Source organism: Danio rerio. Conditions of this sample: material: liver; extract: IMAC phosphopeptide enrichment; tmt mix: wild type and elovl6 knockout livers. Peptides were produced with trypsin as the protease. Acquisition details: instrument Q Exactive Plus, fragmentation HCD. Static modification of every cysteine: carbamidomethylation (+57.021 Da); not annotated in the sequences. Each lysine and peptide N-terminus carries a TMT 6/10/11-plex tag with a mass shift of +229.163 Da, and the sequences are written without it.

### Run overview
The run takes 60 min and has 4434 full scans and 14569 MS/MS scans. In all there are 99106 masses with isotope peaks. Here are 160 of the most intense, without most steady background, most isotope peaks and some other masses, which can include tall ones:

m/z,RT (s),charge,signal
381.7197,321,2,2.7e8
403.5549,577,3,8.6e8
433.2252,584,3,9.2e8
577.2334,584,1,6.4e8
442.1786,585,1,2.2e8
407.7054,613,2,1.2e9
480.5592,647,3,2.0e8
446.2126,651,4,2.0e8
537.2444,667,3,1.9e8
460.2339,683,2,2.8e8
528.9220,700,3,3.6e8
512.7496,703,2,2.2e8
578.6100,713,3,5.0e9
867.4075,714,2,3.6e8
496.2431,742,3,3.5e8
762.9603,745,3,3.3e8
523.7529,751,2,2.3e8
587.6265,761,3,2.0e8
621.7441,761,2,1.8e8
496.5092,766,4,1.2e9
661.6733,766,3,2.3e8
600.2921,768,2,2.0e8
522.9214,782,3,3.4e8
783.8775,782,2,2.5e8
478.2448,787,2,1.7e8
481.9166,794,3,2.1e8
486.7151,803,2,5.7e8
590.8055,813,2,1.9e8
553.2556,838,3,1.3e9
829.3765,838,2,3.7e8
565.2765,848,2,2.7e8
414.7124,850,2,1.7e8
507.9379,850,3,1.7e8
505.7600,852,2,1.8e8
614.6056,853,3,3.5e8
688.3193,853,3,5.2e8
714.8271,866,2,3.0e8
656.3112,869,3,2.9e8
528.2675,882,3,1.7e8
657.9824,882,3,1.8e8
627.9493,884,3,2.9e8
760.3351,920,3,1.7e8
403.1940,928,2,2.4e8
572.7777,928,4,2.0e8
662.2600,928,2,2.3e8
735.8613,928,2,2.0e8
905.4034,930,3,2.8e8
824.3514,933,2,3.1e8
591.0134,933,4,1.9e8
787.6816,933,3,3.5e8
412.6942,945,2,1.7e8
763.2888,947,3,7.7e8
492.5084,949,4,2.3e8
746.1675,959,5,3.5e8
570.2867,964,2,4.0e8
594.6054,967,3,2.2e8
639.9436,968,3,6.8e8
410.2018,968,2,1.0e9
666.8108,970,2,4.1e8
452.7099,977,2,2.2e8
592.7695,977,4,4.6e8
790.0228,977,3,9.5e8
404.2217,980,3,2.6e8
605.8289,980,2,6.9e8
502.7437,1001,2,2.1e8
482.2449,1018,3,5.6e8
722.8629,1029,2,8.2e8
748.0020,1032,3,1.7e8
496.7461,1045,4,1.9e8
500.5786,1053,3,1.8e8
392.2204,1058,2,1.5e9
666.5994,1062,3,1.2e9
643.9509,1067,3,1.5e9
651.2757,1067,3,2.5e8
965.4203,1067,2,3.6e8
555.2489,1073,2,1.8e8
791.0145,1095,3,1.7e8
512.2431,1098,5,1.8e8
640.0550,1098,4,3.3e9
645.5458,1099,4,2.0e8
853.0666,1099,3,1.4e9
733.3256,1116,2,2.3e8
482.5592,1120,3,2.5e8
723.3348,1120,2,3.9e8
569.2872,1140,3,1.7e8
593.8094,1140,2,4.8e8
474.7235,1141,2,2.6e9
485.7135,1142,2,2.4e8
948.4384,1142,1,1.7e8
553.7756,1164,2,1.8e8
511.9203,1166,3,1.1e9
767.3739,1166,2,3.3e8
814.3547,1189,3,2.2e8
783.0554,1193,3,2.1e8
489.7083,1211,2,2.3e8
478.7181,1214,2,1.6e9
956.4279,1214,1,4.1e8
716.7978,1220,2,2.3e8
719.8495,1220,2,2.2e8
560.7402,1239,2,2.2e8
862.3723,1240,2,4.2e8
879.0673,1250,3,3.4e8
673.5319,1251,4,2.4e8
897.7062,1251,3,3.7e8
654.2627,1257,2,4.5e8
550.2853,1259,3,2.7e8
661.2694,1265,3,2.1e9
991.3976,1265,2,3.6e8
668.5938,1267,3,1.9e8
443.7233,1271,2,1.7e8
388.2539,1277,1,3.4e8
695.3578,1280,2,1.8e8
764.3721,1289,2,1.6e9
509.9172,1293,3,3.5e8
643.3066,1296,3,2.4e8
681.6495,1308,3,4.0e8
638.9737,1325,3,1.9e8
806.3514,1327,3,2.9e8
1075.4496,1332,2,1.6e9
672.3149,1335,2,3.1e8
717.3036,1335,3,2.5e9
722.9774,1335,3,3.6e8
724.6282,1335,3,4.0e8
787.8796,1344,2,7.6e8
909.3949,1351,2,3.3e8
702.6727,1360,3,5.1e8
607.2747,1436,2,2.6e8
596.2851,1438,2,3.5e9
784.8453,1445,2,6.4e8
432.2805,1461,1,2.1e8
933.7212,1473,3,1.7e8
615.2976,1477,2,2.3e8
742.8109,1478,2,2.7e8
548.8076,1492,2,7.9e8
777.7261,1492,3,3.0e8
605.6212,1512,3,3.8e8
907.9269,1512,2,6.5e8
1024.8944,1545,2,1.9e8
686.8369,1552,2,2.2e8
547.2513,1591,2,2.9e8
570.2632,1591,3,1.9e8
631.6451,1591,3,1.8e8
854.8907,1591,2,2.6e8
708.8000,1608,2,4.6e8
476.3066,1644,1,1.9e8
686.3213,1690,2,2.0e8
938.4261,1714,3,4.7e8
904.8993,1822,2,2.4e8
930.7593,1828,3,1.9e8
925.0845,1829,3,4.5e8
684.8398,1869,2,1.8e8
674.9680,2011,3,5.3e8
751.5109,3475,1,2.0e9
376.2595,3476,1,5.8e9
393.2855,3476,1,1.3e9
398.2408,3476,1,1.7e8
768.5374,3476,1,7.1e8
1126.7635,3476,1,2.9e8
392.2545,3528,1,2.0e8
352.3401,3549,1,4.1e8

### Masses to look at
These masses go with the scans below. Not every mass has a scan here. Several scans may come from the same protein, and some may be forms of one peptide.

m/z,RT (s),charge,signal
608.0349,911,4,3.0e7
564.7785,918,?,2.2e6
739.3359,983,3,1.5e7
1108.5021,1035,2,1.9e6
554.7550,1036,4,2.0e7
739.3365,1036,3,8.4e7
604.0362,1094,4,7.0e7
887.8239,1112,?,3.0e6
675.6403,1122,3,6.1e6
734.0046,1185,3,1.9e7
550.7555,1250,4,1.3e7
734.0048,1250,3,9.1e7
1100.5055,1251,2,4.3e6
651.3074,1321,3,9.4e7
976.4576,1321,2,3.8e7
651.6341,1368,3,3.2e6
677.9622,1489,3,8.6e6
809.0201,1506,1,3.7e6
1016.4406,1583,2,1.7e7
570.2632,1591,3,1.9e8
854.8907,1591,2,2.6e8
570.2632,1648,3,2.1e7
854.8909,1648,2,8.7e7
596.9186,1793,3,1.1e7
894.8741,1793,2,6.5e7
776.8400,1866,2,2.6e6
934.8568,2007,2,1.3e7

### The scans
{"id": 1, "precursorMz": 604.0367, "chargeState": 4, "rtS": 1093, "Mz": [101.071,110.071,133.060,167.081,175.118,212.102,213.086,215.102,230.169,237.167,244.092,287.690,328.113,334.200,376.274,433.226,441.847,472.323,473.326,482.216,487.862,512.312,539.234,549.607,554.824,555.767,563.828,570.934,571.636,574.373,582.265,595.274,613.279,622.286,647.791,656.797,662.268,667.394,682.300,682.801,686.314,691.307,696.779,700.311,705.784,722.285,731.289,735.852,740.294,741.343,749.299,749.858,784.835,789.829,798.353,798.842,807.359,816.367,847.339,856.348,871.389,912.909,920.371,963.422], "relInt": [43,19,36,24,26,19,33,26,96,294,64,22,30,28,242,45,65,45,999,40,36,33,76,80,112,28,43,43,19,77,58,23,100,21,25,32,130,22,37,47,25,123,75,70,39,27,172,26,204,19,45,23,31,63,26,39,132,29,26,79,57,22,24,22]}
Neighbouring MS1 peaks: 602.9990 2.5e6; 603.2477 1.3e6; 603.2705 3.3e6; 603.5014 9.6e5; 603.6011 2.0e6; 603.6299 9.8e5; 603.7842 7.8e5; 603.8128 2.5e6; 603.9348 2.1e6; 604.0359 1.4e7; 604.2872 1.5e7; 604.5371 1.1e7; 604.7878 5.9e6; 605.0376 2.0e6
Ranked matches:
1) GRS(ph)HTDNMDSSVDQTPK (0.60)
2) GRSHT(ph)DNMDSSVDQTPK (0.40)
The doubt is over which residue is modified.
Source protein: Protein NDRG1a isoform X1 (ndrg1a, A0AC58HZ95)
Peak assignments (top candidate): 473.33 is y(2) | 237.17 is y(2)(2+) | 376.27 is y(1) | 740.29 is b(11)-H2O(2+) | 807.36 is b(13)-H3PO4(2+) | 662.27 is b(9)(2+) | 613.28 is b(9)-H3PO4(2+) | 230.17 is cleaved tag | 856.35 is b(13)(2+) | 574.37 is y(3) | 539.23 is b(7)(2+) | 696.78 is b(10)-H2O(2+) | 700.31 is b(11)-H3PO4(2+) | 441.85 is b(9)(3+) | 244.09 is int(DQ) | 789.83 is b(12)-H2O(2+) | 871.39 is b(14)-H3PO4(2+) | 433.23 is b(6)-H3PO4(2+) | 749.30 is b(11)(2+) | 101.07 is imm Q | 482.22 is b(6)(2+) | 705.78 is b(10)(2+) | 512.31 is b(3)-H3PO4 | 656.80 is b(10)-H3PO4(2+) | 555.77 is b(8)-H3PO4(2+) | 215.10 is int(VD) | 847.34 is b(13)-H2O(2+) | 920.37 is b(14)(2+) | 287.69 is y(3)(2+) | 963.42 is b(6) | 110.07 is imm H

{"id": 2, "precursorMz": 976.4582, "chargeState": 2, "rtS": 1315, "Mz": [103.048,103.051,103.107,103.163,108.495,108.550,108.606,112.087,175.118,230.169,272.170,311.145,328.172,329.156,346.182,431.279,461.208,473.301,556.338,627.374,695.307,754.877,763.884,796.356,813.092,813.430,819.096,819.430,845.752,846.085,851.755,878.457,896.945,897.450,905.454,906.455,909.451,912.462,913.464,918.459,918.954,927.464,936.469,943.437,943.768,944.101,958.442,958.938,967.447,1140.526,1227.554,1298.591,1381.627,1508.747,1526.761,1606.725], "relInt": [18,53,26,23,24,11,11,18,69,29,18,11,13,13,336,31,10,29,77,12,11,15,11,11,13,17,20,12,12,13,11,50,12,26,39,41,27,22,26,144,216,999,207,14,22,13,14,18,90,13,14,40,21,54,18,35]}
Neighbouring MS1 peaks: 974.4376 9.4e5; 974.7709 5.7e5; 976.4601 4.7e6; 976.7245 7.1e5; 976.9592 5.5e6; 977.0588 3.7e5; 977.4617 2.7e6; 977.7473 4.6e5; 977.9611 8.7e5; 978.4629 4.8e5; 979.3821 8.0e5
Ranked matches:
1) SRT(ph)ASGSSITSFDGNR (0.95)
Source protein: Protein NDRG1a isoform X1 (ndrg1a, A0AC58HZ95)
Peak assignments: 927.46 is prec-H3PO4(2+) | 346.18 is y(3) | 967.45 is prec-H2O(2+) | 556.34 is b(3)-H3PO4 | 175.12 is y(1) | 1508.75 is b(13)-H3PO4 | 1298.59 is y(13) | 1606.73 is b(13) | 230.17 is cleaved tag | 473.30 is b(2) | 1381.63 is y(14)-H3PO4 | 112.09 is imm R-NH3 | 754.88 is b(13)-H3PO4(2+) | 1227.55 is y(12) | 1140.53 is y(11) | 328.17 is y(3)-H2O | 329.16 is y(3)-NH3 | 627.37 is b(4)-H3PO4 | 695.31 is y(6) | 796.36 is y(7) | 461.21 is y(4)

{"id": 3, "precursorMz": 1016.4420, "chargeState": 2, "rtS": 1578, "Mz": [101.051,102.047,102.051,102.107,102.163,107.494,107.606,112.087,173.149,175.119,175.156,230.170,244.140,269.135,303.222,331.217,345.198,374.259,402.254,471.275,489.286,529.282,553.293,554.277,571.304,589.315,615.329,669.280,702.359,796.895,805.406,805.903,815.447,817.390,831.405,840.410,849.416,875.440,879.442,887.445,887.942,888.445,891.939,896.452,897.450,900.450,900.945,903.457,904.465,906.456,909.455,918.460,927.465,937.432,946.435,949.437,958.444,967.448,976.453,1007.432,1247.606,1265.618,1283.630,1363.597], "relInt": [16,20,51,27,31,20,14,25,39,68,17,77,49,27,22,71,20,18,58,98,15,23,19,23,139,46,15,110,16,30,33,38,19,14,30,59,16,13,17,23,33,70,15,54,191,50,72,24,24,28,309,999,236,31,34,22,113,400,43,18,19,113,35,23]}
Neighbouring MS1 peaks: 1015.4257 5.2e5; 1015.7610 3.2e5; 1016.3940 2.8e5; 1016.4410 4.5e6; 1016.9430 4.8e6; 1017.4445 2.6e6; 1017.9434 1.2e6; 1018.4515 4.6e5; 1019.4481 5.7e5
Ranked matches:
1) TASGS(ph)SITSFDGNRS(ph)R (0.50)
2) TASGSS(ph)ITSFDGNRS(ph)R (0.25)
3) TASGSSITS(ph)FDGNRS(ph)R (0.10)
4) TASGSSIT(ph)SFDGNRS(ph)R (0.05)
The doubt is over which residue is modified.
Source protein: Protein NDRG1a isoform X1 (ndrg1a, A0AC58HZ95)
Peak assignments (top candidate): 967.45 is prec-H3PO4(2+) | 571.30 is y(5)-H3PO4 | 1265.62 is b(11)-H3PO4 | 669.28 is y(5) | 471.28 is b(3)-H2O | 230.17 is cleaved tag | 331.22 is b(1) | 175.12 is y(1) | 402.25 is b(2) | 244.14 is y(2)-H3PO4 | 796.90 is b(14)-H3PO4(2+) | 112.09 is imm R-NH3 | 1363.60 is b(11) | 303.22 is a(1) | 815.45 is b(7)-H3PO4 | 1007.43 is prec-H2O(2+) | 374.26 is a(2) | 702.36 is b(6)-H3PO4 | 615.33 is b(5)-H3PO4 | 489.29 is b(3)

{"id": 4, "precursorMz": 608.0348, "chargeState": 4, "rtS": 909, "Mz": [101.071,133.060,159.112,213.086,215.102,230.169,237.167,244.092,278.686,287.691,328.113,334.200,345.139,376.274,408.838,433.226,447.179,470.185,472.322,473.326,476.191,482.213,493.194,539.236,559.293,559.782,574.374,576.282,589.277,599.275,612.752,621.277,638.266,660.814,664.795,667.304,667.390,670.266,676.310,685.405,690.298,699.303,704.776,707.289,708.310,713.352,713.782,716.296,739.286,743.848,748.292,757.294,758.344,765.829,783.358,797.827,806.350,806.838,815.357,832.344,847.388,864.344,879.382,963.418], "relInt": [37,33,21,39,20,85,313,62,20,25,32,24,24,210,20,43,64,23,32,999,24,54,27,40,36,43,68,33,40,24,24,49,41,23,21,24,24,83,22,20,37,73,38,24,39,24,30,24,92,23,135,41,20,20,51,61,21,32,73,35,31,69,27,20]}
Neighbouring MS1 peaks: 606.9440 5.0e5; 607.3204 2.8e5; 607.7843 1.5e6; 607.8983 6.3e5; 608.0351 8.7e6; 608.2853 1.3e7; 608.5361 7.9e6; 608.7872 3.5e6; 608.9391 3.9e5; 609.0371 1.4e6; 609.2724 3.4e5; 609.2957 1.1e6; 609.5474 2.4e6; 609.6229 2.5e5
Ranked matches:
1) GRSHT(ph)DNM(ox)DSSVDQTPK (0.80)
2) GRS(ph)HTDNM(ox)DSSVDQTPK (0.15)
The doubt is over which residue is modified.
Source protein: Protein NDRG1a isoform X1 (ndrg1a, A0AC58HZ95)
Peak assignments (top candidate): 473.33 is y(2) | 237.17 is y(2)(2+) | 376.27 is y(1) | 748.29 is b(11)-H2O(2+) | 230.17 is cleaved tag | 670.27 is b(9)(2+) | 815.36 is b(13)-H3PO4(2+) | 864.34 is b(13)(2+) | 574.37 is y(3) | 447.18 is b(9)(3+) | 244.09 is int(DQ) | 797.83 is b(12)-H2O(2+) | 482.21 is b(6)(2+) | 621.28 is b(9)-H3PO4(2+) | 433.23 is b(6)-H3PO4(2+) | 757.29 is b(11)(2+) | 539.24 is b(7)(2+) | 708.31 is b(11)-H3PO4(2+) | 704.78 is b(10)-H2O(2+) | 101.07 is imm Q | 806.84 is b(12)(2+) | 713.78 is b(10)(2+) | 879.38 is b(14)-H3PO4(2+) | 287.69 is y(3)(2+) | 345.14 is int(DQT) | 476.19 is b(10)(3+) | 612.75 is b(8)(2+) | 664.80 is b(10)-H3PO4(2+) | 408.84 is b(8)(3+) | 963.42 is b(6) | 278.69 is y(3)-H2O(2+) | 685.41 is y(4)-NH3 | 215.10 is int(VD)

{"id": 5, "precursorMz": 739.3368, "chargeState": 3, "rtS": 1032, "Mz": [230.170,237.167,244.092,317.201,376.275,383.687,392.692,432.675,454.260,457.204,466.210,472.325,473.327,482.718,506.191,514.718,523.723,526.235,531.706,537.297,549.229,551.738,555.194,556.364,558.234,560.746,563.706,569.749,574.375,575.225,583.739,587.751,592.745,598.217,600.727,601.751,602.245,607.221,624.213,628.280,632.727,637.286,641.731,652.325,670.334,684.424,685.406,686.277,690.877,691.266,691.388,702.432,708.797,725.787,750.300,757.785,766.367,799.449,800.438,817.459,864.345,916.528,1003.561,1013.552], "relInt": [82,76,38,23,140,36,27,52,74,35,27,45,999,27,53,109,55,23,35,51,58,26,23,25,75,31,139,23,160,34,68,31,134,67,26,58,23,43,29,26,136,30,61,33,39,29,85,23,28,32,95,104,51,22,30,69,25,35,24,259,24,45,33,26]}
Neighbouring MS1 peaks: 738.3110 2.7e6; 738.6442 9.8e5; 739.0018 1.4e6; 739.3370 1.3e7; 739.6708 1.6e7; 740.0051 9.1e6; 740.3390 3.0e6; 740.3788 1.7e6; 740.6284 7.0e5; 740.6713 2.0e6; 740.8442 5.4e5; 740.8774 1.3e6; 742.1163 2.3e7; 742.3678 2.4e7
Ranked matches:
1) SHT(ph)DNM(ox)DSSVDQTPK (0.95)
Source protein: Protein NDRG1a isoform X1 (ndrg1a, A0AC58HZ95)
Peak assignments: 473.33 is y(2) | 817.46 is y(5) | 574.38 is y(3) | 376.28 is y(1) | 563.71 is b(7)(2+) | 514.72 is b(7)-H3PO4(2+) | 702.43 is y(4) | 685.41 is y(4)-NH3 | 230.17 is cleaved tag | 237.17 is y(2)(2+) | 558.23 is b(8)-H3PO4(2+) | 454.26 is b(2) | 757.79 is b(11)(2+) | 598.22 is b(8)-H2O(2+) | 641.73 is b(9)-H2O(2+) | 601.75 is b(9)-H3PO4(2+) | 506.19 is b(6)(2+) | 432.68 is b(5)(2+) | 708.80 is b(11)-H3PO4(2+) | 537.30 is b(3)-H3PO4 | 916.53 is y(6) | 607.22 is b(8)(2+) | 244.09 is int(DQ) | 383.69 is b(5)-H3PO4(2+) | 457.20 is b(6)-H3PO4(2+) | 799.45 is y(5)-H2O | 1003.56 is y(7) | 652.33 is b(4)-H3PO4 | 691.27 is b(10)-H2O(2+) | 750.30 is b(4) | 684.42 is y(4)-H2O | 766.37 is b(5)-H3PO4 | 556.36 is y(3)-H2O | 864.35 is b(5) | 800.44 is y(5)-NH3 | 555.19 is b(7)-NH3(2+) | 317.20 is b(1)

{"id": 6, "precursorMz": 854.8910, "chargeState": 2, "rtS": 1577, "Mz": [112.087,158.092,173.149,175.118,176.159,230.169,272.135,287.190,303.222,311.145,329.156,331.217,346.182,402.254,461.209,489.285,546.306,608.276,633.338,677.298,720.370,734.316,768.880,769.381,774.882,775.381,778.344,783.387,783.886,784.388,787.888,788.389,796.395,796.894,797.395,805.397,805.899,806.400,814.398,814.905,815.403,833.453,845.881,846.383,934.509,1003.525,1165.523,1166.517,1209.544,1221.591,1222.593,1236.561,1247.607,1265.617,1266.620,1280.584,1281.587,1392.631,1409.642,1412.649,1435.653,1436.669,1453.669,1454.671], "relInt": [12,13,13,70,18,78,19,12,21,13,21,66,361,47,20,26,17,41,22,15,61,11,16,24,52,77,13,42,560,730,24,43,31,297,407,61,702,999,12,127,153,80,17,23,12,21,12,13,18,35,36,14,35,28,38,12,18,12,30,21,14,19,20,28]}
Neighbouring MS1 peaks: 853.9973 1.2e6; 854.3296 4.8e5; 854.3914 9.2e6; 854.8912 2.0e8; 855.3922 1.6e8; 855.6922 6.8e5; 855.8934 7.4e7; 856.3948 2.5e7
Relative to scan 2, the neutral mass is about 243.13 Da lighter. The peaks in common include scan 2's y(1), y(3) and y(4).
Ranked matches:
1) TASGSSITS(ph)FDGNR (0.98)
Source protein: Protein NDRG1a isoform X1 (ndrg1a, A0AC58HZ95)
Peak assignments: 806.40 is prec-H3PO4(2+) isotope | 805.90 is prec-H3PO4(2+) | 346.18 is y(3) | 833.45 is b(7) | 230.17 is cleaved tag | 175.12 is y(1) | 331.22 is b(1) | 720.37 is b(6) | 402.25 is b(2) | 608.28 is y(5) | 1266.62 is b(11)-H3PO4 isotope | 1265.62 is b(11)-H3PO4 | 489.29 is b(3) | 846.38 is prec-H2O(2+) isotope | 633.34 is b(5) | 1003.53 is b(9)-H3PO4 | 303.22 is a(1) | 329.16 is y(3)-NH3 | 461.21 is y(4) | 1436.67 is b(13)-H3PO4 | 272.14 is y(2)-NH3 | 1281.59 is y(13)-H3PO4 isotope | 1209.54 is y(12)-H3PO4 | 546.31 is b(4) | 845.88 is prec-H2O(2+) | 677.30 is y(6)-H3PO4 | 778.34 is y(7)-H3PO4 | 158.09 is y(1)-NH3 | 1280.58 is y(13)-H3PO4 | 934.51 is b(8) | 112.09 is imm R-NH3

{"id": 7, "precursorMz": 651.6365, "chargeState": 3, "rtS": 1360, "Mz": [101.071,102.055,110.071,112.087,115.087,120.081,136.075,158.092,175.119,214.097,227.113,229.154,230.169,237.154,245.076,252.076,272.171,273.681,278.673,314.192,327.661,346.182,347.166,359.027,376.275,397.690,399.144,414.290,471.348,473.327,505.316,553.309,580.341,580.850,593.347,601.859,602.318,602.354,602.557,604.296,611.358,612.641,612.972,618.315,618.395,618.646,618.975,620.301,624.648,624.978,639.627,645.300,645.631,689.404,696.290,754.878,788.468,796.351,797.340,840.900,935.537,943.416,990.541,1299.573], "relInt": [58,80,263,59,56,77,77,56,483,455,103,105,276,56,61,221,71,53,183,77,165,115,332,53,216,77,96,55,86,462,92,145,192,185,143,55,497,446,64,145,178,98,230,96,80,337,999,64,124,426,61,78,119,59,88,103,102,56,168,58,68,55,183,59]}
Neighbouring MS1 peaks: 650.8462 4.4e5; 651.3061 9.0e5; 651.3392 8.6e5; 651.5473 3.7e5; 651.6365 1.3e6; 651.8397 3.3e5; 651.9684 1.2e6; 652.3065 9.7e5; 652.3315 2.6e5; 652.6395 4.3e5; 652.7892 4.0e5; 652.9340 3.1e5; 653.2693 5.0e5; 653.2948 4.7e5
Relative to scan 2, this peptide measures about 0.99 Da heavier. Recurring here: that scan's y(1). Moved by the same mass: that scan's y(3) to 347.17, y(6) to 696.29, y(7) to 797.34, y(13) to 1299.57.
Ranked matches:
1) SRT(ph)ASGSSITSFDGN(deam)R (0.60)
2) none of these (0.40)
Source protein: Protein NDRG1a isoform X1 (ndrg1a, A0AC58HZ95), if the peptide is right
Peak assignments: 618.98 is prec-H3PO4(3+) | 175.12 is y(1) | 347.17 is y(3) | 230.17 is cleaved tag | 278.67 is b(3)-H3PO4(2+) | 797.34 is y(7) | 327.66 is b(3)(2+) | 645.63 is prec-H2O(3+) | 754.88 is b(13)-H3PO4(2+) | 696.29 is y(6) | 314.19 is b(4)-H3PO4(2+) | 397.69 is b(5)-H2O(2+) | 120.08 is imm F | 620.30 is b(10)-H2O(2+) | 1299.57 is y(13) | 112.09 is imm R-NH3 | 840.90 is b(15)-H3PO4(2+) | 237.15 is b(2)(2+) | 158.09 is y(1)-NH3

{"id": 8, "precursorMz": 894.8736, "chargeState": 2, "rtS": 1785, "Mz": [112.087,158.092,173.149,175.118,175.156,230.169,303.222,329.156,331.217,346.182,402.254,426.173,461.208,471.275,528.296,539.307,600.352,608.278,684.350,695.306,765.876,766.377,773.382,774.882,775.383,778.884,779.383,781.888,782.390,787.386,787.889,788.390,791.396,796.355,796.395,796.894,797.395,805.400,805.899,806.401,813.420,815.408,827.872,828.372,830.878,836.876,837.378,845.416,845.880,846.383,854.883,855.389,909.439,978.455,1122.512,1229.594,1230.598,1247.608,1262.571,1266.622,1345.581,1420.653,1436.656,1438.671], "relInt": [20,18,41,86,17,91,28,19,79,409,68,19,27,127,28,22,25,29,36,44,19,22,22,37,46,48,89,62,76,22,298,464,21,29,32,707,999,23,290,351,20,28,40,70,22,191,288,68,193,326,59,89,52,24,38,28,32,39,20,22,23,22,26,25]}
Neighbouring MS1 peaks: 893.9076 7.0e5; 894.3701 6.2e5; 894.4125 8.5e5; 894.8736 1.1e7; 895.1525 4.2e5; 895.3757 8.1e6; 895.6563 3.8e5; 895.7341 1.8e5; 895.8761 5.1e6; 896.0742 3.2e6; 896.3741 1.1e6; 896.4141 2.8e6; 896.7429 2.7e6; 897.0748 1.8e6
Relative to scan 6, the neutral mass is about 79.97 Da heavier. Recurring here: scan 6's b(1), b(2), y(1), y(3), y(4) and y(5).
Ranked matches:
1) TAS(ph)GSS(ph)ITSFDGNR (0.75)
2) TAS(ph)GS(ph)SITSFDGNR (0.25)
The doubt is over which residue is modified.
Source protein: Protein NDRG1a isoform X1 (ndrg1a, A0AC58HZ95)
Peak assignments (top candidate): 346.18 is y(3) | 846.38 is prec-H3PO4(2+) isotope | 845.88 is prec-H3PO4(2+) | 471.28 is b(3)-H3PO4 | 230.17 is cleaved tag | 175.12 is y(1) | 331.22 is b(1) | 402.25 is b(2) | 909.44 is y(8) | 695.31 is y(6) | 1122.51 is y(11)-H3PO4 | 608.28 is y(5) | 796.36 is y(7) | 528.30 is b(4)-H3PO4 | 303.22 is a(1) | 461.21 is y(4) | 978.46 is y(9)-H3PO4 | 1345.58 is b(11)-H3PO4 | 112.09 is imm R-NH3 | 329.16 is y(3)-NH3 | 158.09 is y(1)-NH3

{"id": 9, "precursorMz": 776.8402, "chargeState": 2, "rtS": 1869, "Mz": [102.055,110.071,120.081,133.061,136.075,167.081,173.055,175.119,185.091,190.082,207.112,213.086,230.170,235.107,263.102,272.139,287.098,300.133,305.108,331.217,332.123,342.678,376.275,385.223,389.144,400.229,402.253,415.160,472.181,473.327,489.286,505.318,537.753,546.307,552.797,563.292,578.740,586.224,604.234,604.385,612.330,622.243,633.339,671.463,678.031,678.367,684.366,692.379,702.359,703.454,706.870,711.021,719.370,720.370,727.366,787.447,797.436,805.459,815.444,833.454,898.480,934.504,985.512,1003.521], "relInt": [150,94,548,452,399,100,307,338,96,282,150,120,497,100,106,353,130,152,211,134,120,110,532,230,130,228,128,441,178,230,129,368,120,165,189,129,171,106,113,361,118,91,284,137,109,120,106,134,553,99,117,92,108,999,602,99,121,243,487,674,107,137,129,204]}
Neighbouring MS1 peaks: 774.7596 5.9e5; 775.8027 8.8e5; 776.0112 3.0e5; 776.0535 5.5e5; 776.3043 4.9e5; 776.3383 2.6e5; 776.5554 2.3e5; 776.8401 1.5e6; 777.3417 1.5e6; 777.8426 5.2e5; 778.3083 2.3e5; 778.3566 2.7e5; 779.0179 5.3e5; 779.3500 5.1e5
Compared with scan 6, the neutral mass is about 156.10 Da lighter. Shared peaks include scan 6's b(1), b(2), b(3), b(4), b(5), b(6), b(7) and b(8). Moved by the same mass: that scan's y(3) to 190.08 (y(2) here), y(4) to 305.11 (y(3) here).
Ranked matches:
1) TASGSSITS(ph)FDGN (0.98)
Source protein: Protein NDRG1a isoform X1 (ndrg1a, A0AC58HZ95)
Peak assignments: 720.37 is b(6) | 833.45 is b(7) | 702.36 is b(6)-H2O | 120.08 is imm F | 230.17 is cleaved tag | 815.44 is b(7)-H2O | 133.06 is y(1) | 173.06 is y(2)-NH3 | 633.34 is b(5) | 190.08 is y(2) | 805.46 is a(7) | 305.11 is y(3) | 1003.52 is b(9)-H3PO4 | 546.31 is b(4) | 934.50 is b(8) | 331.22 is b(1) | 692.38 is a(6) | 287.10 is y(3)-H2O | 489.29 is b(3) | 402.25 is b(2) | 263.10 is int(FD) | 235.11 is int(FD-CO) | 622.24 is y(6)-H3PO4

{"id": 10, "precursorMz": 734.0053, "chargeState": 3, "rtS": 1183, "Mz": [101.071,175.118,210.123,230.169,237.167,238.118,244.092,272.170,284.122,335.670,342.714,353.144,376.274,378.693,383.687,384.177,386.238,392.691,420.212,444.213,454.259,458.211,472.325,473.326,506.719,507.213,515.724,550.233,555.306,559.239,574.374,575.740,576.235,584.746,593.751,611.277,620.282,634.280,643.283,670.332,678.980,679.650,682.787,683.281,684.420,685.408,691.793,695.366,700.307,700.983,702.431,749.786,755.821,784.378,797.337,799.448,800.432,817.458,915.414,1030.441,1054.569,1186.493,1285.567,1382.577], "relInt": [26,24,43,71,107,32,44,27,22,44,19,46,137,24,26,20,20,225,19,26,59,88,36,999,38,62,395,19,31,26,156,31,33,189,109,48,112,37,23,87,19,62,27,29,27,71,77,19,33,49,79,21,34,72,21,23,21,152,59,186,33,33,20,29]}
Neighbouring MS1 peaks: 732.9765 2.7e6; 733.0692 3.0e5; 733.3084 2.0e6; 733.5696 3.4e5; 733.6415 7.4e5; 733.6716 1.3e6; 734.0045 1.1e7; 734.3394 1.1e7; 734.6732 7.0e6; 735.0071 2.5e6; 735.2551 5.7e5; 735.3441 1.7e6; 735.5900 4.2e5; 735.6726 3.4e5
Relative to scan 5, the neutral mass is about 15.99 Da lighter. The peaks in common include that scan's b(2), y(1), y(2), y(2)(2+), y(3), y(4) and y(5). Moved by the same mass, divided by the ion's charge: scan 5's b(11)(2+) to 749.79.
Ranked matches:
1) SHTDNMDSS(ph)VDQTPK (0.55)
2) SHTDNMDS(ph)SVDQTPK (0.40)
The doubt is over which residue is modified.
Source protein: Protein NDRG1a isoform X1 (ndrg1a, A0AC58HZ95)
Peak assignments (top candidate): 473.33 is y(2) | 515.72 is b(7)(2+) | 392.69 is b(5)(2+) | 1030.44 is b(7) | 574.37 is y(3) | 817.46 is y(5) | 376.27 is y(1) | 593.75 is b(9)-H3PO4(2+) | 237.17 is y(2)(2+) | 458.21 is b(6)(2+) | 670.33 is b(4) | 702.43 is y(4) | 784.38 is b(5) | 685.41 is y(4)-NH3 | 230.17 is cleaved tag | 507.21 is b(7)-NH3(2+) | 915.41 is b(6) | 454.26 is b(2) | 335.67 is b(4)(2+) | 244.09 is int(DQ) | 506.72 is b(7)-H2O(2+) | 1186.49 is b(9)-H3PO4 | 700.31 is y(10)-NH3(2+) | 555.31 is b(3) | 684.42 is y(4)-H2O | 101.07 is imm Q | 383.69 is b(5)-H2O(2+) | 559.24 is b(8)(2+) | 643.28 is b(10)-H3PO4(2+) | 799.45 is y(5)-H2O | 749.79 is b(11)(2+) | 800.43 is y(5)-NH3 | 384.18 is b(5)-NH3(2+) | 550.23 is b(8)-H2O(2+) | 342.71 is y(4)-H2O(2+)

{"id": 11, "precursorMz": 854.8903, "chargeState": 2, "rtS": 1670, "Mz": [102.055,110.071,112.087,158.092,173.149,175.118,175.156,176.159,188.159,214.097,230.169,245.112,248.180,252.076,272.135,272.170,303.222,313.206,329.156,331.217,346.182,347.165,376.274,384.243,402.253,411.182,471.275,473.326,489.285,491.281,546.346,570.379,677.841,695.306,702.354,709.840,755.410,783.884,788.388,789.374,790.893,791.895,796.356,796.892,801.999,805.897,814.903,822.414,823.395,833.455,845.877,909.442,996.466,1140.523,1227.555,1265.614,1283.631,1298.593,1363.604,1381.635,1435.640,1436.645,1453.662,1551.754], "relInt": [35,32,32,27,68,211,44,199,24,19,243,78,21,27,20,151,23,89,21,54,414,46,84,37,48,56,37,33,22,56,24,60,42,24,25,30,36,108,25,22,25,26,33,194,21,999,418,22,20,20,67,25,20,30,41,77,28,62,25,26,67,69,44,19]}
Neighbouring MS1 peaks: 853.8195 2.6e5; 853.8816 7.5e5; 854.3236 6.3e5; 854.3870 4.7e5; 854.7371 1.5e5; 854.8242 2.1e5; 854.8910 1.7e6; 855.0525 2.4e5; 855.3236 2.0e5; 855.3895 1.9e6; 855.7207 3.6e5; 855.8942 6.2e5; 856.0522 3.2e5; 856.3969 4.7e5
Against scan 2, this peptide measures about 243.14 Da lighter. Recurring here: that scan's y(1), y(3), y(6), y(7), y(11), y(12) and y(13). Shifted by that mass: that scan's b(13) to 1363.60 (b(11) here).
Ranked matches:
1) T(ph)ASGSSITSFDGNR (0.95)
Source protein: Protein NDRG1a isoform X1 (ndrg1a, A0AC58HZ95)
Peak assignments: 805.90 is prec-H3PO4(2+) | 346.18 is y(3) | 230.17 is cleaved tag | 175.12 is y(1) | 1265.61 is b(11)-H3PO4 | 845.88 is prec-H2O(2+) | 1298.59 is y(13) | 411.18 is b(1) | 1227.56 is y(12) | 471.28 is b(3)-H3PO4 | 384.24 is b(2)-H3PO4 | 796.36 is y(7) | 112.09 is imm R-NH3 | 1140.52 is y(11) | 158.09 is y(1)-NH3 | 1363.60 is b(11) | 909.44 is y(8) | 702.35 is b(6)-H3PO4 | 695.31 is y(6) | 329.16 is y(3)-NH3 | 996.47 is y(9) | 272.14 is y(2)-NH3

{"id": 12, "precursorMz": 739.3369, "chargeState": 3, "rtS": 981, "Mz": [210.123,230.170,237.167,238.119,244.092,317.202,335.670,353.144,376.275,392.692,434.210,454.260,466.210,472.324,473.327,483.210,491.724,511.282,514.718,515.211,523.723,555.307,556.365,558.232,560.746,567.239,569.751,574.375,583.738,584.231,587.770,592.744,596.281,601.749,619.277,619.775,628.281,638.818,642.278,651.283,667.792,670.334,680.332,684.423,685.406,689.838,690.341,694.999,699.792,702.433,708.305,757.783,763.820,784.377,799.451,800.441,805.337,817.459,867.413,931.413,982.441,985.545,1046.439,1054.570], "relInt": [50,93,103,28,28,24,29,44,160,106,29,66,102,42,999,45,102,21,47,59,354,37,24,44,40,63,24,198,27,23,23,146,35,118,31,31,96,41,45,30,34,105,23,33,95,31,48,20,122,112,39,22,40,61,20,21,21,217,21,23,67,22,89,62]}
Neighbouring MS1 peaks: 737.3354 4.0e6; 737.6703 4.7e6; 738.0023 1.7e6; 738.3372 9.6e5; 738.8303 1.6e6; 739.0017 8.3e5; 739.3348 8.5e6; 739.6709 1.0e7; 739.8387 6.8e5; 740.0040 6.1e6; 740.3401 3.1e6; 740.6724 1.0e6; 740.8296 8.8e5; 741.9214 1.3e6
Same precursor as scan 5. A modification may sit on another residue here, which would move the fragments between the two sites. Shared peaks include that scan's b(2), b(11)(2+), y(1), y(2), y(2)(2+), y(3), y(4) and y(5).
Ranked matches:
1) SHTDNM(ox)DSS(ph)VDQTPK (0.55)
2) SHTDNM(ox)DS(ph)SVDQTPK (0.40)
The doubt is over which residue is modified.
Source protein: Protein NDRG1a isoform X1 (ndrg1a, A0AC58HZ95)
Peak assignments (top candidate): 473.33 is y(2) | 523.72 is b(7)(2+) | 817.46 is y(5) | 574.38 is y(3) | 376.28 is y(1) | 601.75 is b(9)-H3PO4(2+) | 702.43 is y(4) | 392.69 is b(5)(2+) | 670.33 is b(4) | 237.17 is y(2)(2+) | 466.21 is b(6)(2+) | 685.41 is y(4)-NH3 | 230.17 is cleaved tag | 1046.44 is b(7) | 982.44 is b(7)-CH4SO | 454.26 is b(2) | 567.24 is b(8)(2+) | 784.38 is b(5) | 515.21 is b(7)-NH3(2+) | 514.72 is b(7)-H2O(2+) | 558.23 is b(8)-H2O(2+) | 708.31 is y(10)-NH3(2+) | 555.31 is b(3) | 684.42 is y(4)-H2O | 651.28 is b(10)-H3PO4(2+) | 335.67 is b(4)(2+) | 244.09 is int(DQ) | 317.20 is b(1) | 556.37 is y(3)-H2O | 931.41 is b(6) | 757.78 is b(11)(2+) | 985.55 is y(7)-H3PO4 | 867.41 is b(6)-CH4SO | 800.44 is y(5)-NH3 | 799.45 is y(5)-H2O

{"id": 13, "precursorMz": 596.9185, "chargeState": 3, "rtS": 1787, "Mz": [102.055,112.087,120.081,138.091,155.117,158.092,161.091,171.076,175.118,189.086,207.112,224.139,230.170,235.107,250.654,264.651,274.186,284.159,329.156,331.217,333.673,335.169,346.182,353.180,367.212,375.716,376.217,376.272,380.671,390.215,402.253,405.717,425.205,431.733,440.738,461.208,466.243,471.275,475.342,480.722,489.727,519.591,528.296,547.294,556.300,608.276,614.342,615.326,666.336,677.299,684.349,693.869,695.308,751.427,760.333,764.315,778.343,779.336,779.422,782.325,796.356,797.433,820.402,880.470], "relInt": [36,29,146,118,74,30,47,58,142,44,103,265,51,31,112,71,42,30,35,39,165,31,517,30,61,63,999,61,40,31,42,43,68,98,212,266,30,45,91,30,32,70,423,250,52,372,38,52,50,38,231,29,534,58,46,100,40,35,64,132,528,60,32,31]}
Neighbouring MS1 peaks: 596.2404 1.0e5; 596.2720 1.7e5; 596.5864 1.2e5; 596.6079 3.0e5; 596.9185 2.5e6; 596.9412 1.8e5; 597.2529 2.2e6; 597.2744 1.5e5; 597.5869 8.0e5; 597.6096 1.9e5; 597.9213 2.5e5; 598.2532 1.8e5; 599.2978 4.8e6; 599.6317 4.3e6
Relative to scan 6, the neutral mass is about 79.97 Da heavier. Shared peaks include that scan's b(1), b(2), y(1), y(3), y(4) and y(5).
Ranked matches:
1) TAS(ph)GSS(ph)ITSFDGNR (0.90)
Source protein: Protein NDRG1a isoform X1 (ndrg1a, A0AC58HZ95)
Peak assignments: 695.31 is y(6) | 796.36 is y(7) | 346.18 is y(3) | 528.30 is b(4)-H3PO4 | 608.28 is y(5) | 461.21 is y(4) | 120.08 is imm F | 175.12 is y(1) | 782.33 is b(6)-H3PO4 | 207.11 is int(SF-CO) | 171.08 is int(TS-H2O) | 615.33 is b(5)-H3PO4 | 230.17 is cleaved tag | 161.09 is int(TS-CO) | 471.28 is b(3)-H3PO4 | 189.09 is int(TS) | 402.25 is b(2) | 778.34 is y(7)-H2O | 331.22 is b(1) | 677.30 is y(6)-H2O | 329.16 is y(3)-NH3 | 779.34 is y(7)-NH3 | 235.11 is int(SF) | 158.09 is y(1)-NH3 | 112.09 is imm R-NH3

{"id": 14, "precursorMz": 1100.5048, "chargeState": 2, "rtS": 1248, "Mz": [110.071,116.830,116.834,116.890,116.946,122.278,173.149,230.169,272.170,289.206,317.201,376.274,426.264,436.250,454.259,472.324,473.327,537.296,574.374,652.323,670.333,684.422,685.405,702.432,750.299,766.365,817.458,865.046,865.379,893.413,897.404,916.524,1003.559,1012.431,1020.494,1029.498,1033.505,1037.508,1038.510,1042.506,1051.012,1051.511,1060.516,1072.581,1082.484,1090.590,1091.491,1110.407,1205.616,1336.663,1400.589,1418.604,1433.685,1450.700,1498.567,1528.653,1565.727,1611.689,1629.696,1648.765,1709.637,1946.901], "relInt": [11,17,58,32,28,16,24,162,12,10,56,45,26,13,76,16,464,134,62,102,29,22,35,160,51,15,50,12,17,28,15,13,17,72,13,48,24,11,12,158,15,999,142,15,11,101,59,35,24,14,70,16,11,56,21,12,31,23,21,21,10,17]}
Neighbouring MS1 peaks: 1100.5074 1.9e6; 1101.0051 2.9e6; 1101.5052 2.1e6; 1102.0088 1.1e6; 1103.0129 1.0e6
Relative to scan 5, the neutral mass is about 15.99 Da lighter. The peaks in common include scan 5's b(4), y(1), y(2), y(3), y(4), y(5), y(6) and y(7).
Ranked matches:
1) SHT(ph)DNMDSSVDQTPK (0.99)
Source protein: Protein NDRG1a isoform X1 (ndrg1a, A0AC58HZ95)
Peak assignments: 1051.51 is prec-H3PO4(2+) | 473.33 is y(2) | 230.17 is cleaved tag | 702.43 is y(4) | 537.30 is b(3)-H3PO4 | 652.32 is b(4)-H3PO4 | 1090.59 is y(8) | 454.26 is b(2) | 1012.43 is b(7)-H3PO4 | 1400.59 is b(11)-H3PO4 | 574.37 is y(3) | 1091.49 is prec-H2O(2+) | 1450.70 is y(11) | 317.20 is b(1) | 750.30 is b(4) | 817.46 is y(5) | 376.27 is y(1) | 685.41 is y(4)-NH3 | 1110.41 is b(7) | 1565.73 is y(12) | 893.41 is y(14)-H3PO4(2+) | 426.26 is a(2) | 1205.62 is y(9) | 684.42 is y(4)-H2O | 1629.70 is b(13)-H3PO4 | 1498.57 is b(11) | 1648.77 is y(13)-H3PO4 | 1003.56 is y(7) | 1072.58 is y(8)-H2O | 766.37 is b(5)-H3PO4 | 897.40 is b(6)-H3PO4 | 1336.66 is y(10) | 436.25 is b(2)-H2O | 916.52 is y(6) | 1528.65 is b(12)-H3PO4 | 110.07 is imm H | 1433.69 is y(11)-NH3 | 289.21 is a(1)

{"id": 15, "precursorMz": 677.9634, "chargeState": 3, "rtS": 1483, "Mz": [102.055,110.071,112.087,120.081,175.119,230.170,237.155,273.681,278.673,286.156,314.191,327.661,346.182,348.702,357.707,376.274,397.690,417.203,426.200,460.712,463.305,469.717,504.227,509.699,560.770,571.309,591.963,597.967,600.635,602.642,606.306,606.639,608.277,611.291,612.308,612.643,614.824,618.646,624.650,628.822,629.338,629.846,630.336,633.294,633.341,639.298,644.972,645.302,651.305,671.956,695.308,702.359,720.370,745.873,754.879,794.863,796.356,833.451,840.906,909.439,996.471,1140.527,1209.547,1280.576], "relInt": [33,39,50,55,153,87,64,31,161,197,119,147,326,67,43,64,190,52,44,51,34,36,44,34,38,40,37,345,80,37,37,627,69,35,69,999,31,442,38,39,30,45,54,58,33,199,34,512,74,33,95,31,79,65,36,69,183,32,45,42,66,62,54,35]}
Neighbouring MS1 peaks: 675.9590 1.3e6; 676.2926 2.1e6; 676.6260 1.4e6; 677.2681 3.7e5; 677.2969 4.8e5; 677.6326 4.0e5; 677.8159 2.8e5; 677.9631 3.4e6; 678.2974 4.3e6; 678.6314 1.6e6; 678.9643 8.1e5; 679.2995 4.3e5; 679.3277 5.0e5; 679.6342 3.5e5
Relative to scan 2, the neutral mass is about 79.97 Da heavier. The peaks in common include that scan's y(1), y(3), y(6), y(7) and y(11).
Ranked matches:
1) SRT(ph)AS(ph)GSSITSFDGNR (0.70)
2) S(ph)RTAS(ph)GSSITSFDGNR (0.25)
The doubt is over which residue is modified.
Source protein: Protein NDRG1a isoform X1 (ndrg1a, A0AC58HZ95)
Peak assignments (top candidate): 645.30 is prec-H3PO4(3+) | 346.18 is y(3) | 397.69 is b(5)-H3PO4(2+) | 796.36 is y(7) | 278.67 is b(3)-H3PO4(2+) | 175.12 is y(1) | 327.66 is b(3)(2+) | 314.19 is b(4)-H3PO4(2+) | 695.31 is y(6) | 230.17 is cleaved tag | 794.86 is b(13)-H3PO4(2+) | 608.28 is y(5) | 996.47 is y(9) | 237.16 is b(2)(2+) | 1140.53 is y(11) | 120.08 is imm F | 1209.55 is y(12)-H3PO4 | 112.09 is imm R-NH3 | 426.20 is b(6)-H3PO4(2+) | 909.44 is y(8) | 469.72 is b(7)-H3PO4(2+) | 1280.58 is y(13)-H3PO4 | 509.70 is b(7)-H2O(2+) | 671.96 is prec-H2O(3+)

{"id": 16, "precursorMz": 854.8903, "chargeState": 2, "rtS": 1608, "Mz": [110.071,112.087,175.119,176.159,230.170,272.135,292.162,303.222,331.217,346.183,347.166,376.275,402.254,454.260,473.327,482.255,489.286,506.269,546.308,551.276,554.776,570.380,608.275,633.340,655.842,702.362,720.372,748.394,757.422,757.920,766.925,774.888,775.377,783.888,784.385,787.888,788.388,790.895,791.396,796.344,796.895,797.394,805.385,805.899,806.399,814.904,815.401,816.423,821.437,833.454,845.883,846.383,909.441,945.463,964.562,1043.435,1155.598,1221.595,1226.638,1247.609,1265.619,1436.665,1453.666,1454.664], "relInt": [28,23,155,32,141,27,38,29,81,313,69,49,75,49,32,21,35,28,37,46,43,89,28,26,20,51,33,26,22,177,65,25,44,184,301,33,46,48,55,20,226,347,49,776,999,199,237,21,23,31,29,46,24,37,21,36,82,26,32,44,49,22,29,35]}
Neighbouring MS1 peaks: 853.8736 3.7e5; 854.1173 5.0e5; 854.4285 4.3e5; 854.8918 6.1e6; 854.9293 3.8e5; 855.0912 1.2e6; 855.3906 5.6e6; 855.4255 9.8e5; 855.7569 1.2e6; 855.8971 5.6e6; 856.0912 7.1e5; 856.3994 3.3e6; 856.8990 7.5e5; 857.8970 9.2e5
Ranked matches:
1) TASGSSITS(ph)FDGNR (0.45)
2) TASGSS(ph)ITSFDGNR (0.30)
3) TASGSSIT(ph)SFDGNR (0.25)
The doubt is over which residue is modified.
Source protein: Protein NDRG1a isoform X1 (ndrg1a, A0AC58HZ95)
Peak assignments (top candidate): 806.40 is prec-H3PO4(2+) isotope | 805.90 is prec-H3PO4(2+) | 346.18 is y(3) | 175.12 is y(1) | 230.17 is cleaved tag | 331.22 is b(1) | 402.25 is b(2) | 702.36 is b(6)-H2O | 1265.62 is b(11)-H3PO4 | 846.38 is prec-NH3(2+) | 546.31 is b(4) | 489.29 is b(3) | 720.37 is b(6) | 833.45 is b(7) | 303.22 is a(1) | 845.88 is prec-H2O(2+) | 608.28 is y(5) | 272.14 is y(2)-NH3 | 633.34 is b(5) | 112.09 is imm R-NH3

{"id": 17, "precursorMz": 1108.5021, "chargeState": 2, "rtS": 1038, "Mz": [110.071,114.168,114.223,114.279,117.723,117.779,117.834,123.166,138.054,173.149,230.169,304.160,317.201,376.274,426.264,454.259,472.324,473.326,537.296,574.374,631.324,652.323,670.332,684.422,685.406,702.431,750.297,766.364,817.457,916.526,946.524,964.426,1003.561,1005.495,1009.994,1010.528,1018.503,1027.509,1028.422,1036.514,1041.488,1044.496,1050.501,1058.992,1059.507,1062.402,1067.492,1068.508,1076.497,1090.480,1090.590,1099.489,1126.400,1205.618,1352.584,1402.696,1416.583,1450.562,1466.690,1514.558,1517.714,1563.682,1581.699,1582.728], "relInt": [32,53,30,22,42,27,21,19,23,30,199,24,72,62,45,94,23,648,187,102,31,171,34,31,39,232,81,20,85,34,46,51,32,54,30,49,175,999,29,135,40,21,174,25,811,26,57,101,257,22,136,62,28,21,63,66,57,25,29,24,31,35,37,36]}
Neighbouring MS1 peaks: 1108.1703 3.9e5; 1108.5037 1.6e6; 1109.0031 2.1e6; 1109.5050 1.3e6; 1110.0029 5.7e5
The same neutral mass as scan 5, at another charge and at about the same time. Recurring here: that scan's b(4), y(1), y(2), y(3), y(4), y(5), y(6) and y(7).
Ranked matches:
1) SHT(ph)DNM(ox)DSSVDQTPK (0.99)
Source protein: Protein NDRG1a isoform X1 (ndrg1a, A0AC58HZ95)
Peak assignments: 1059.51 is prec-H3PO4(2+) | 473.33 is y(2) | 1076.50 is prec-CH4SO(2+) | 702.43 is y(4) | 230.17 is cleaved tag | 537.30 is b(3)-H3PO4 | 652.32 is b(4)-H3PO4 | 1090.59 is y(8) | 574.37 is y(3) | 454.26 is b(2) | 817.46 is y(5) | 750.30 is b(4) | 317.20 is b(1) | 1402.70 is y(11)-CH4SO | 1099.49 is prec-H2O(2+) | 376.27 is y(1) | 1416.58 is b(11)-H3PO4 | 426.26 is a(2) | 685.41 is y(4)-NH3 | 916.53 is y(6) | 1003.56 is y(7) | 110.07 is imm H | 684.42 is y(4)-H2O | 1517.71 is y(12)-CH4SO | 1028.42 is b(7)-H3PO4 | 1466.69 is y(11) | 1126.40 is b(7) | 1062.40 is b(7)-CH4SO | 1450.56 is b(11)-CH4SO | 1514.56 is b(11) | 1205.62 is y(9) | 766.36 is b(5)-H3PO4

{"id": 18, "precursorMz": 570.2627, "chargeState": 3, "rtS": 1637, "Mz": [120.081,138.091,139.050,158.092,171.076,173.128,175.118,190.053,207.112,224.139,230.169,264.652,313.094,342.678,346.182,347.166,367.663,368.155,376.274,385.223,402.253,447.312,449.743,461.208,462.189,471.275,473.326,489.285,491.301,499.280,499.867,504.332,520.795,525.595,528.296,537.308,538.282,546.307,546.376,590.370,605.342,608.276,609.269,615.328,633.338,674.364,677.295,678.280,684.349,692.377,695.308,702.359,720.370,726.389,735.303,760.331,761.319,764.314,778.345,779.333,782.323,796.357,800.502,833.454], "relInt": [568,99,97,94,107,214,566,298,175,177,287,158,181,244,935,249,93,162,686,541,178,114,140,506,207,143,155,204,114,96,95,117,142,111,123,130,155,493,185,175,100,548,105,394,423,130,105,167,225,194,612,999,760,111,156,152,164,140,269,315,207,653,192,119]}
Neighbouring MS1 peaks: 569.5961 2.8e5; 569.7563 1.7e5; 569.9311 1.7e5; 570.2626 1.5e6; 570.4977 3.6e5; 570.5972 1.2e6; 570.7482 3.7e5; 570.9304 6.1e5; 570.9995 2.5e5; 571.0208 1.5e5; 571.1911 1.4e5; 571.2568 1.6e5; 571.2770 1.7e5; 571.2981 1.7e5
The same neutral mass as scan 11, at another charge. A modification may sit on another residue here, which would move the fragments between the two sites. Shared peaks include scan 11's y(1), y(3) and y(6).
Ranked matches:
1) TASGSSIT(ph)SFDGNR (0.55)
2) TASGSS(ph)ITSFDGNR (0.30)
3) TASGSSITS(ph)FDGNR (0.10)
4) TASGS(ph)SITSFDGNR (0.05)
The doubt is over which residue is modified.
Source protein: Protein NDRG1a isoform X1 (ndrg1a, A0AC58HZ95)
Peak assignments (top candidate): 702.36 is b(6)-H2O | 346.18 is y(3) | 720.37 is b(6) | 695.31 is y(6) | 120.08 is imm F | 175.12 is y(1) | 608.28 is y(5) | 461.21 is y(4) | 546.31 is b(4) | 633.34 is b(5) | 615.33 is b(5)-H2O | 230.17 is cleaved tag | 778.35 is y(7)-H3PO4 | 489.29 is b(3) | 692.38 is a(6) | 402.25 is b(2) | 678.28 is y(6)-NH3 | 471.28 is b(3)-H2O | 528.30 is b(4)-H2O | 833.45 is b(7) | 677.30 is y(6)-H2O | 605.34 is a(5) | 158.09 is y(1)-NH3

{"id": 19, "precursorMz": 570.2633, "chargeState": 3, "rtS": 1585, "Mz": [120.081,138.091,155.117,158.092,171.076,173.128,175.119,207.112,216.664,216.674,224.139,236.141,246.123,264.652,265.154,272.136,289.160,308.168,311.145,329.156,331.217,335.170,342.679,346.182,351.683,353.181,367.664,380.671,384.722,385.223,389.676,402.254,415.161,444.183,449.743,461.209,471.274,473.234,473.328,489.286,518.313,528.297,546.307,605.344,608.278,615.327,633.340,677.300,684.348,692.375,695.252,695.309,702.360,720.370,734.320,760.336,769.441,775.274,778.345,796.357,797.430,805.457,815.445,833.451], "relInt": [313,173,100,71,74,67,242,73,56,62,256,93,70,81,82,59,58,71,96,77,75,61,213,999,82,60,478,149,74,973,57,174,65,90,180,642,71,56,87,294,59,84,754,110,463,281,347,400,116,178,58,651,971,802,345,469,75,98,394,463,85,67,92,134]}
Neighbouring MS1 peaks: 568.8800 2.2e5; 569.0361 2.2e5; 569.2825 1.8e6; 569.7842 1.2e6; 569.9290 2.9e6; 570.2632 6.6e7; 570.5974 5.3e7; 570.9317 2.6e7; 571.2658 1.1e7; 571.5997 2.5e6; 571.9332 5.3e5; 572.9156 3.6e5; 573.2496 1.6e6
Same neutral mass as scan 6, in a different charge state and at about the same time. Shared peaks include that scan's b(4), b(5), b(6), b(7), y(1), y(3), y(4) and y(5).
Ranked matches:
1) TASGSSITS(ph)FDGNR (0.90)
2) TASGSSIT(ph)SFDGNR (0.10)
The doubt is over which residue is modified.
Source protein: Protein NDRG1a isoform X1 (ndrg1a, A0AC58HZ95)
Peak assignments (top candidate): 346.18 is y(3) | 702.36 is b(6)-H2O | 720.37 is b(6) | 546.31 is b(4) | 461.21 is y(4) | 608.28 is y(5) | 677.30 is y(6)-H3PO4 | 778.35 is y(7)-H3PO4 | 633.34 is b(5) | 120.08 is imm F | 489.29 is b(3) | 615.33 is b(5)-H2O | 175.12 is y(1) | 692.38 is a(6) | 402.25 is b(2) | 833.45 is b(7) | 605.34 is a(5) | 775.27 is y(6) | 815.45 is b(7)-H2O | 444.18 is y(4)-NH3 | 528.30 is b(4)-H2O | 329.16 is y(3)-NH3 | 331.22 is b(1) | 158.09 is y(1)-NH3 | 471.27 is b(3)-H2O | 805.46 is a(7) | 518.31 is a(4) | 272.14 is y(2)-NH3 | 289.16 is y(2) | 389.68 is y(7)-H3PO4(2+)

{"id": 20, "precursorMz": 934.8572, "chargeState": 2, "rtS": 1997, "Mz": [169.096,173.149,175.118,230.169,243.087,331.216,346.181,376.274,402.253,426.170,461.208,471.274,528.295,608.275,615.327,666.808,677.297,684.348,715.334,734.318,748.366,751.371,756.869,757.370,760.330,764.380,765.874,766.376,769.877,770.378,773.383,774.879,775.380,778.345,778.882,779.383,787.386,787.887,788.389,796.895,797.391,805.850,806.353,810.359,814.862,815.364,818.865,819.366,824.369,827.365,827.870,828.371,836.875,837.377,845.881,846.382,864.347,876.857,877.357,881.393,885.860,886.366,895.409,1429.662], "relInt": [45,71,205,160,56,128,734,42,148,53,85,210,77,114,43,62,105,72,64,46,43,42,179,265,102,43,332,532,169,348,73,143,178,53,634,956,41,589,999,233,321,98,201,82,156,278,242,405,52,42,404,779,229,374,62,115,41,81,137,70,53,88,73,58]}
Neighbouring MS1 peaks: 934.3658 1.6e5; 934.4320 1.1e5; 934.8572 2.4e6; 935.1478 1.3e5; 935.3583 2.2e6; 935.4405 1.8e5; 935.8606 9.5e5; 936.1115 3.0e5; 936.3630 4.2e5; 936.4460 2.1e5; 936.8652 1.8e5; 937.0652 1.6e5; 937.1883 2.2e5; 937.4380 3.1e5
Relative to scan 13, this peptide measures about 79.97 Da heavier. Recurring here: scan 13's b(1), b(2), y(1), y(3), y(4) and y(5).
Ranked matches:
1) TAS(ph)GSS(ph)ITS(ph)FDGNR (0.75)
2) TASGS(ph)S(ph)ITS(ph)FDGNR (0.10)
3) TAS(ph)GS(ph)SITS(ph)FDGNR (0.05)
The doubt is over which residue is modified.
Source protein: Protein NDRG1a isoform X1 (ndrg1a, A0AC58HZ95)
Peak assignments (top candidate): 346.18 is y(3) | 471.27 is b(3)-H3PO4 | 175.12 is y(1) | 230.17 is cleaved tag | 402.25 is b(2) | 331.22 is b(1) | 608.28 is y(5) | 677.30 is y(6)-H3PO4 | 886.37 is prec-H3PO4(2+) isotope | 461.21 is y(4) | 528.30 is b(4)-H3PO4 | 895.41 is b(7)-H3PO4 | 885.86 is prec-H3PO4(2+) | 778.35 is y(7)-H3PO4 | 615.33 is b(5)-H3PO4

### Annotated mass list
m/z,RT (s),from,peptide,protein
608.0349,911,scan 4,GRSHT(ph)DNM(ox)DSSVDQTPK (site uncertain),ndrg1a
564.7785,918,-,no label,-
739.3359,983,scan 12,SHTDNM(ox)DSS(ph)VDQTPK (site uncertain),ndrg1a
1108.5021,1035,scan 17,SHT(ph)DNM(ox)DSSVDQTPK,ndrg1a
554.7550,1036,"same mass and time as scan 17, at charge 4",SHT(ph)DNM(ox)DSSVDQTPK,ndrg1a
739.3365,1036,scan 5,SHT(ph)DNM(ox)DSSVDQTPK,ndrg1a
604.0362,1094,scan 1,GRS(ph)HTDNMDSSVDQTPK (site uncertain),ndrg1a
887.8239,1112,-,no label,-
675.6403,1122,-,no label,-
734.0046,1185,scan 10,SHTDNMDSS(ph)VDQTPK (site uncertain),ndrg1a
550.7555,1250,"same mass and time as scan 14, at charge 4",SHT(ph)DNMDSSVDQTPK,ndrg1a
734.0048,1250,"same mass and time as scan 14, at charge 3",SHT(ph)DNMDSSVDQTPK,ndrg1a
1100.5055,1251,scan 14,SHT(ph)DNMDSSVDQTPK,ndrg1a
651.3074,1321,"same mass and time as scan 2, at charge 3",SRT(ph)ASGSSITSFDGNR,ndrg1a
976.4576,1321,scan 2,SRT(ph)ASGSSITSFDGNR,ndrg1a
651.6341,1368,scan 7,SRT(ph)ASGSSITSFDGN(deam)R (uncertain),"ndrg1a, if the peptide is right"
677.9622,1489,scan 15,SRT(ph)AS(ph)GSSITSFDGNR (site uncertain),ndrg1a
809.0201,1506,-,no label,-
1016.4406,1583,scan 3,TASGS(ph)SITSFDGNRS(ph)R (site uncertain),ndrg1a
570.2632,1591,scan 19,TASGSSITS(ph)FDGNR (site uncertain),ndrg1a
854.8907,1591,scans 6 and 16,TASGSSITS(ph)FDGNR,ndrg1a
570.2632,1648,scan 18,TASGSSIT(ph)SFDGNR (site uncertain),ndrg1a
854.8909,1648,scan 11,T(ph)ASGSSITSFDGNR,ndrg1a
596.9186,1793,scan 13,TAS(ph)GSS(ph)ITSFDGNR,ndrg1a
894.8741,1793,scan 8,TAS(ph)GSS(ph)ITSFDGNR (site uncertain),ndrg1a
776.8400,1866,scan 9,TASGSSITS(ph)FDGN,ndrg1a
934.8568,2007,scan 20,TAS(ph)GSS(ph)ITS(ph)FDGNR (site uncertain),ndrg1a

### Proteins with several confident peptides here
- Scans 1, 2, 3, 4, 5, 6, 8, 9, 10, 11, 12, 13, 14, 15, 16, 17, 18, 19 and 20: 6 peptides of Protein NDRG1a isoform X1 (ndrg1a, A0AC58HZ95). These scans cover residues 325-342 and 370-386 of its 392 residues. Scan 7 may belong here too.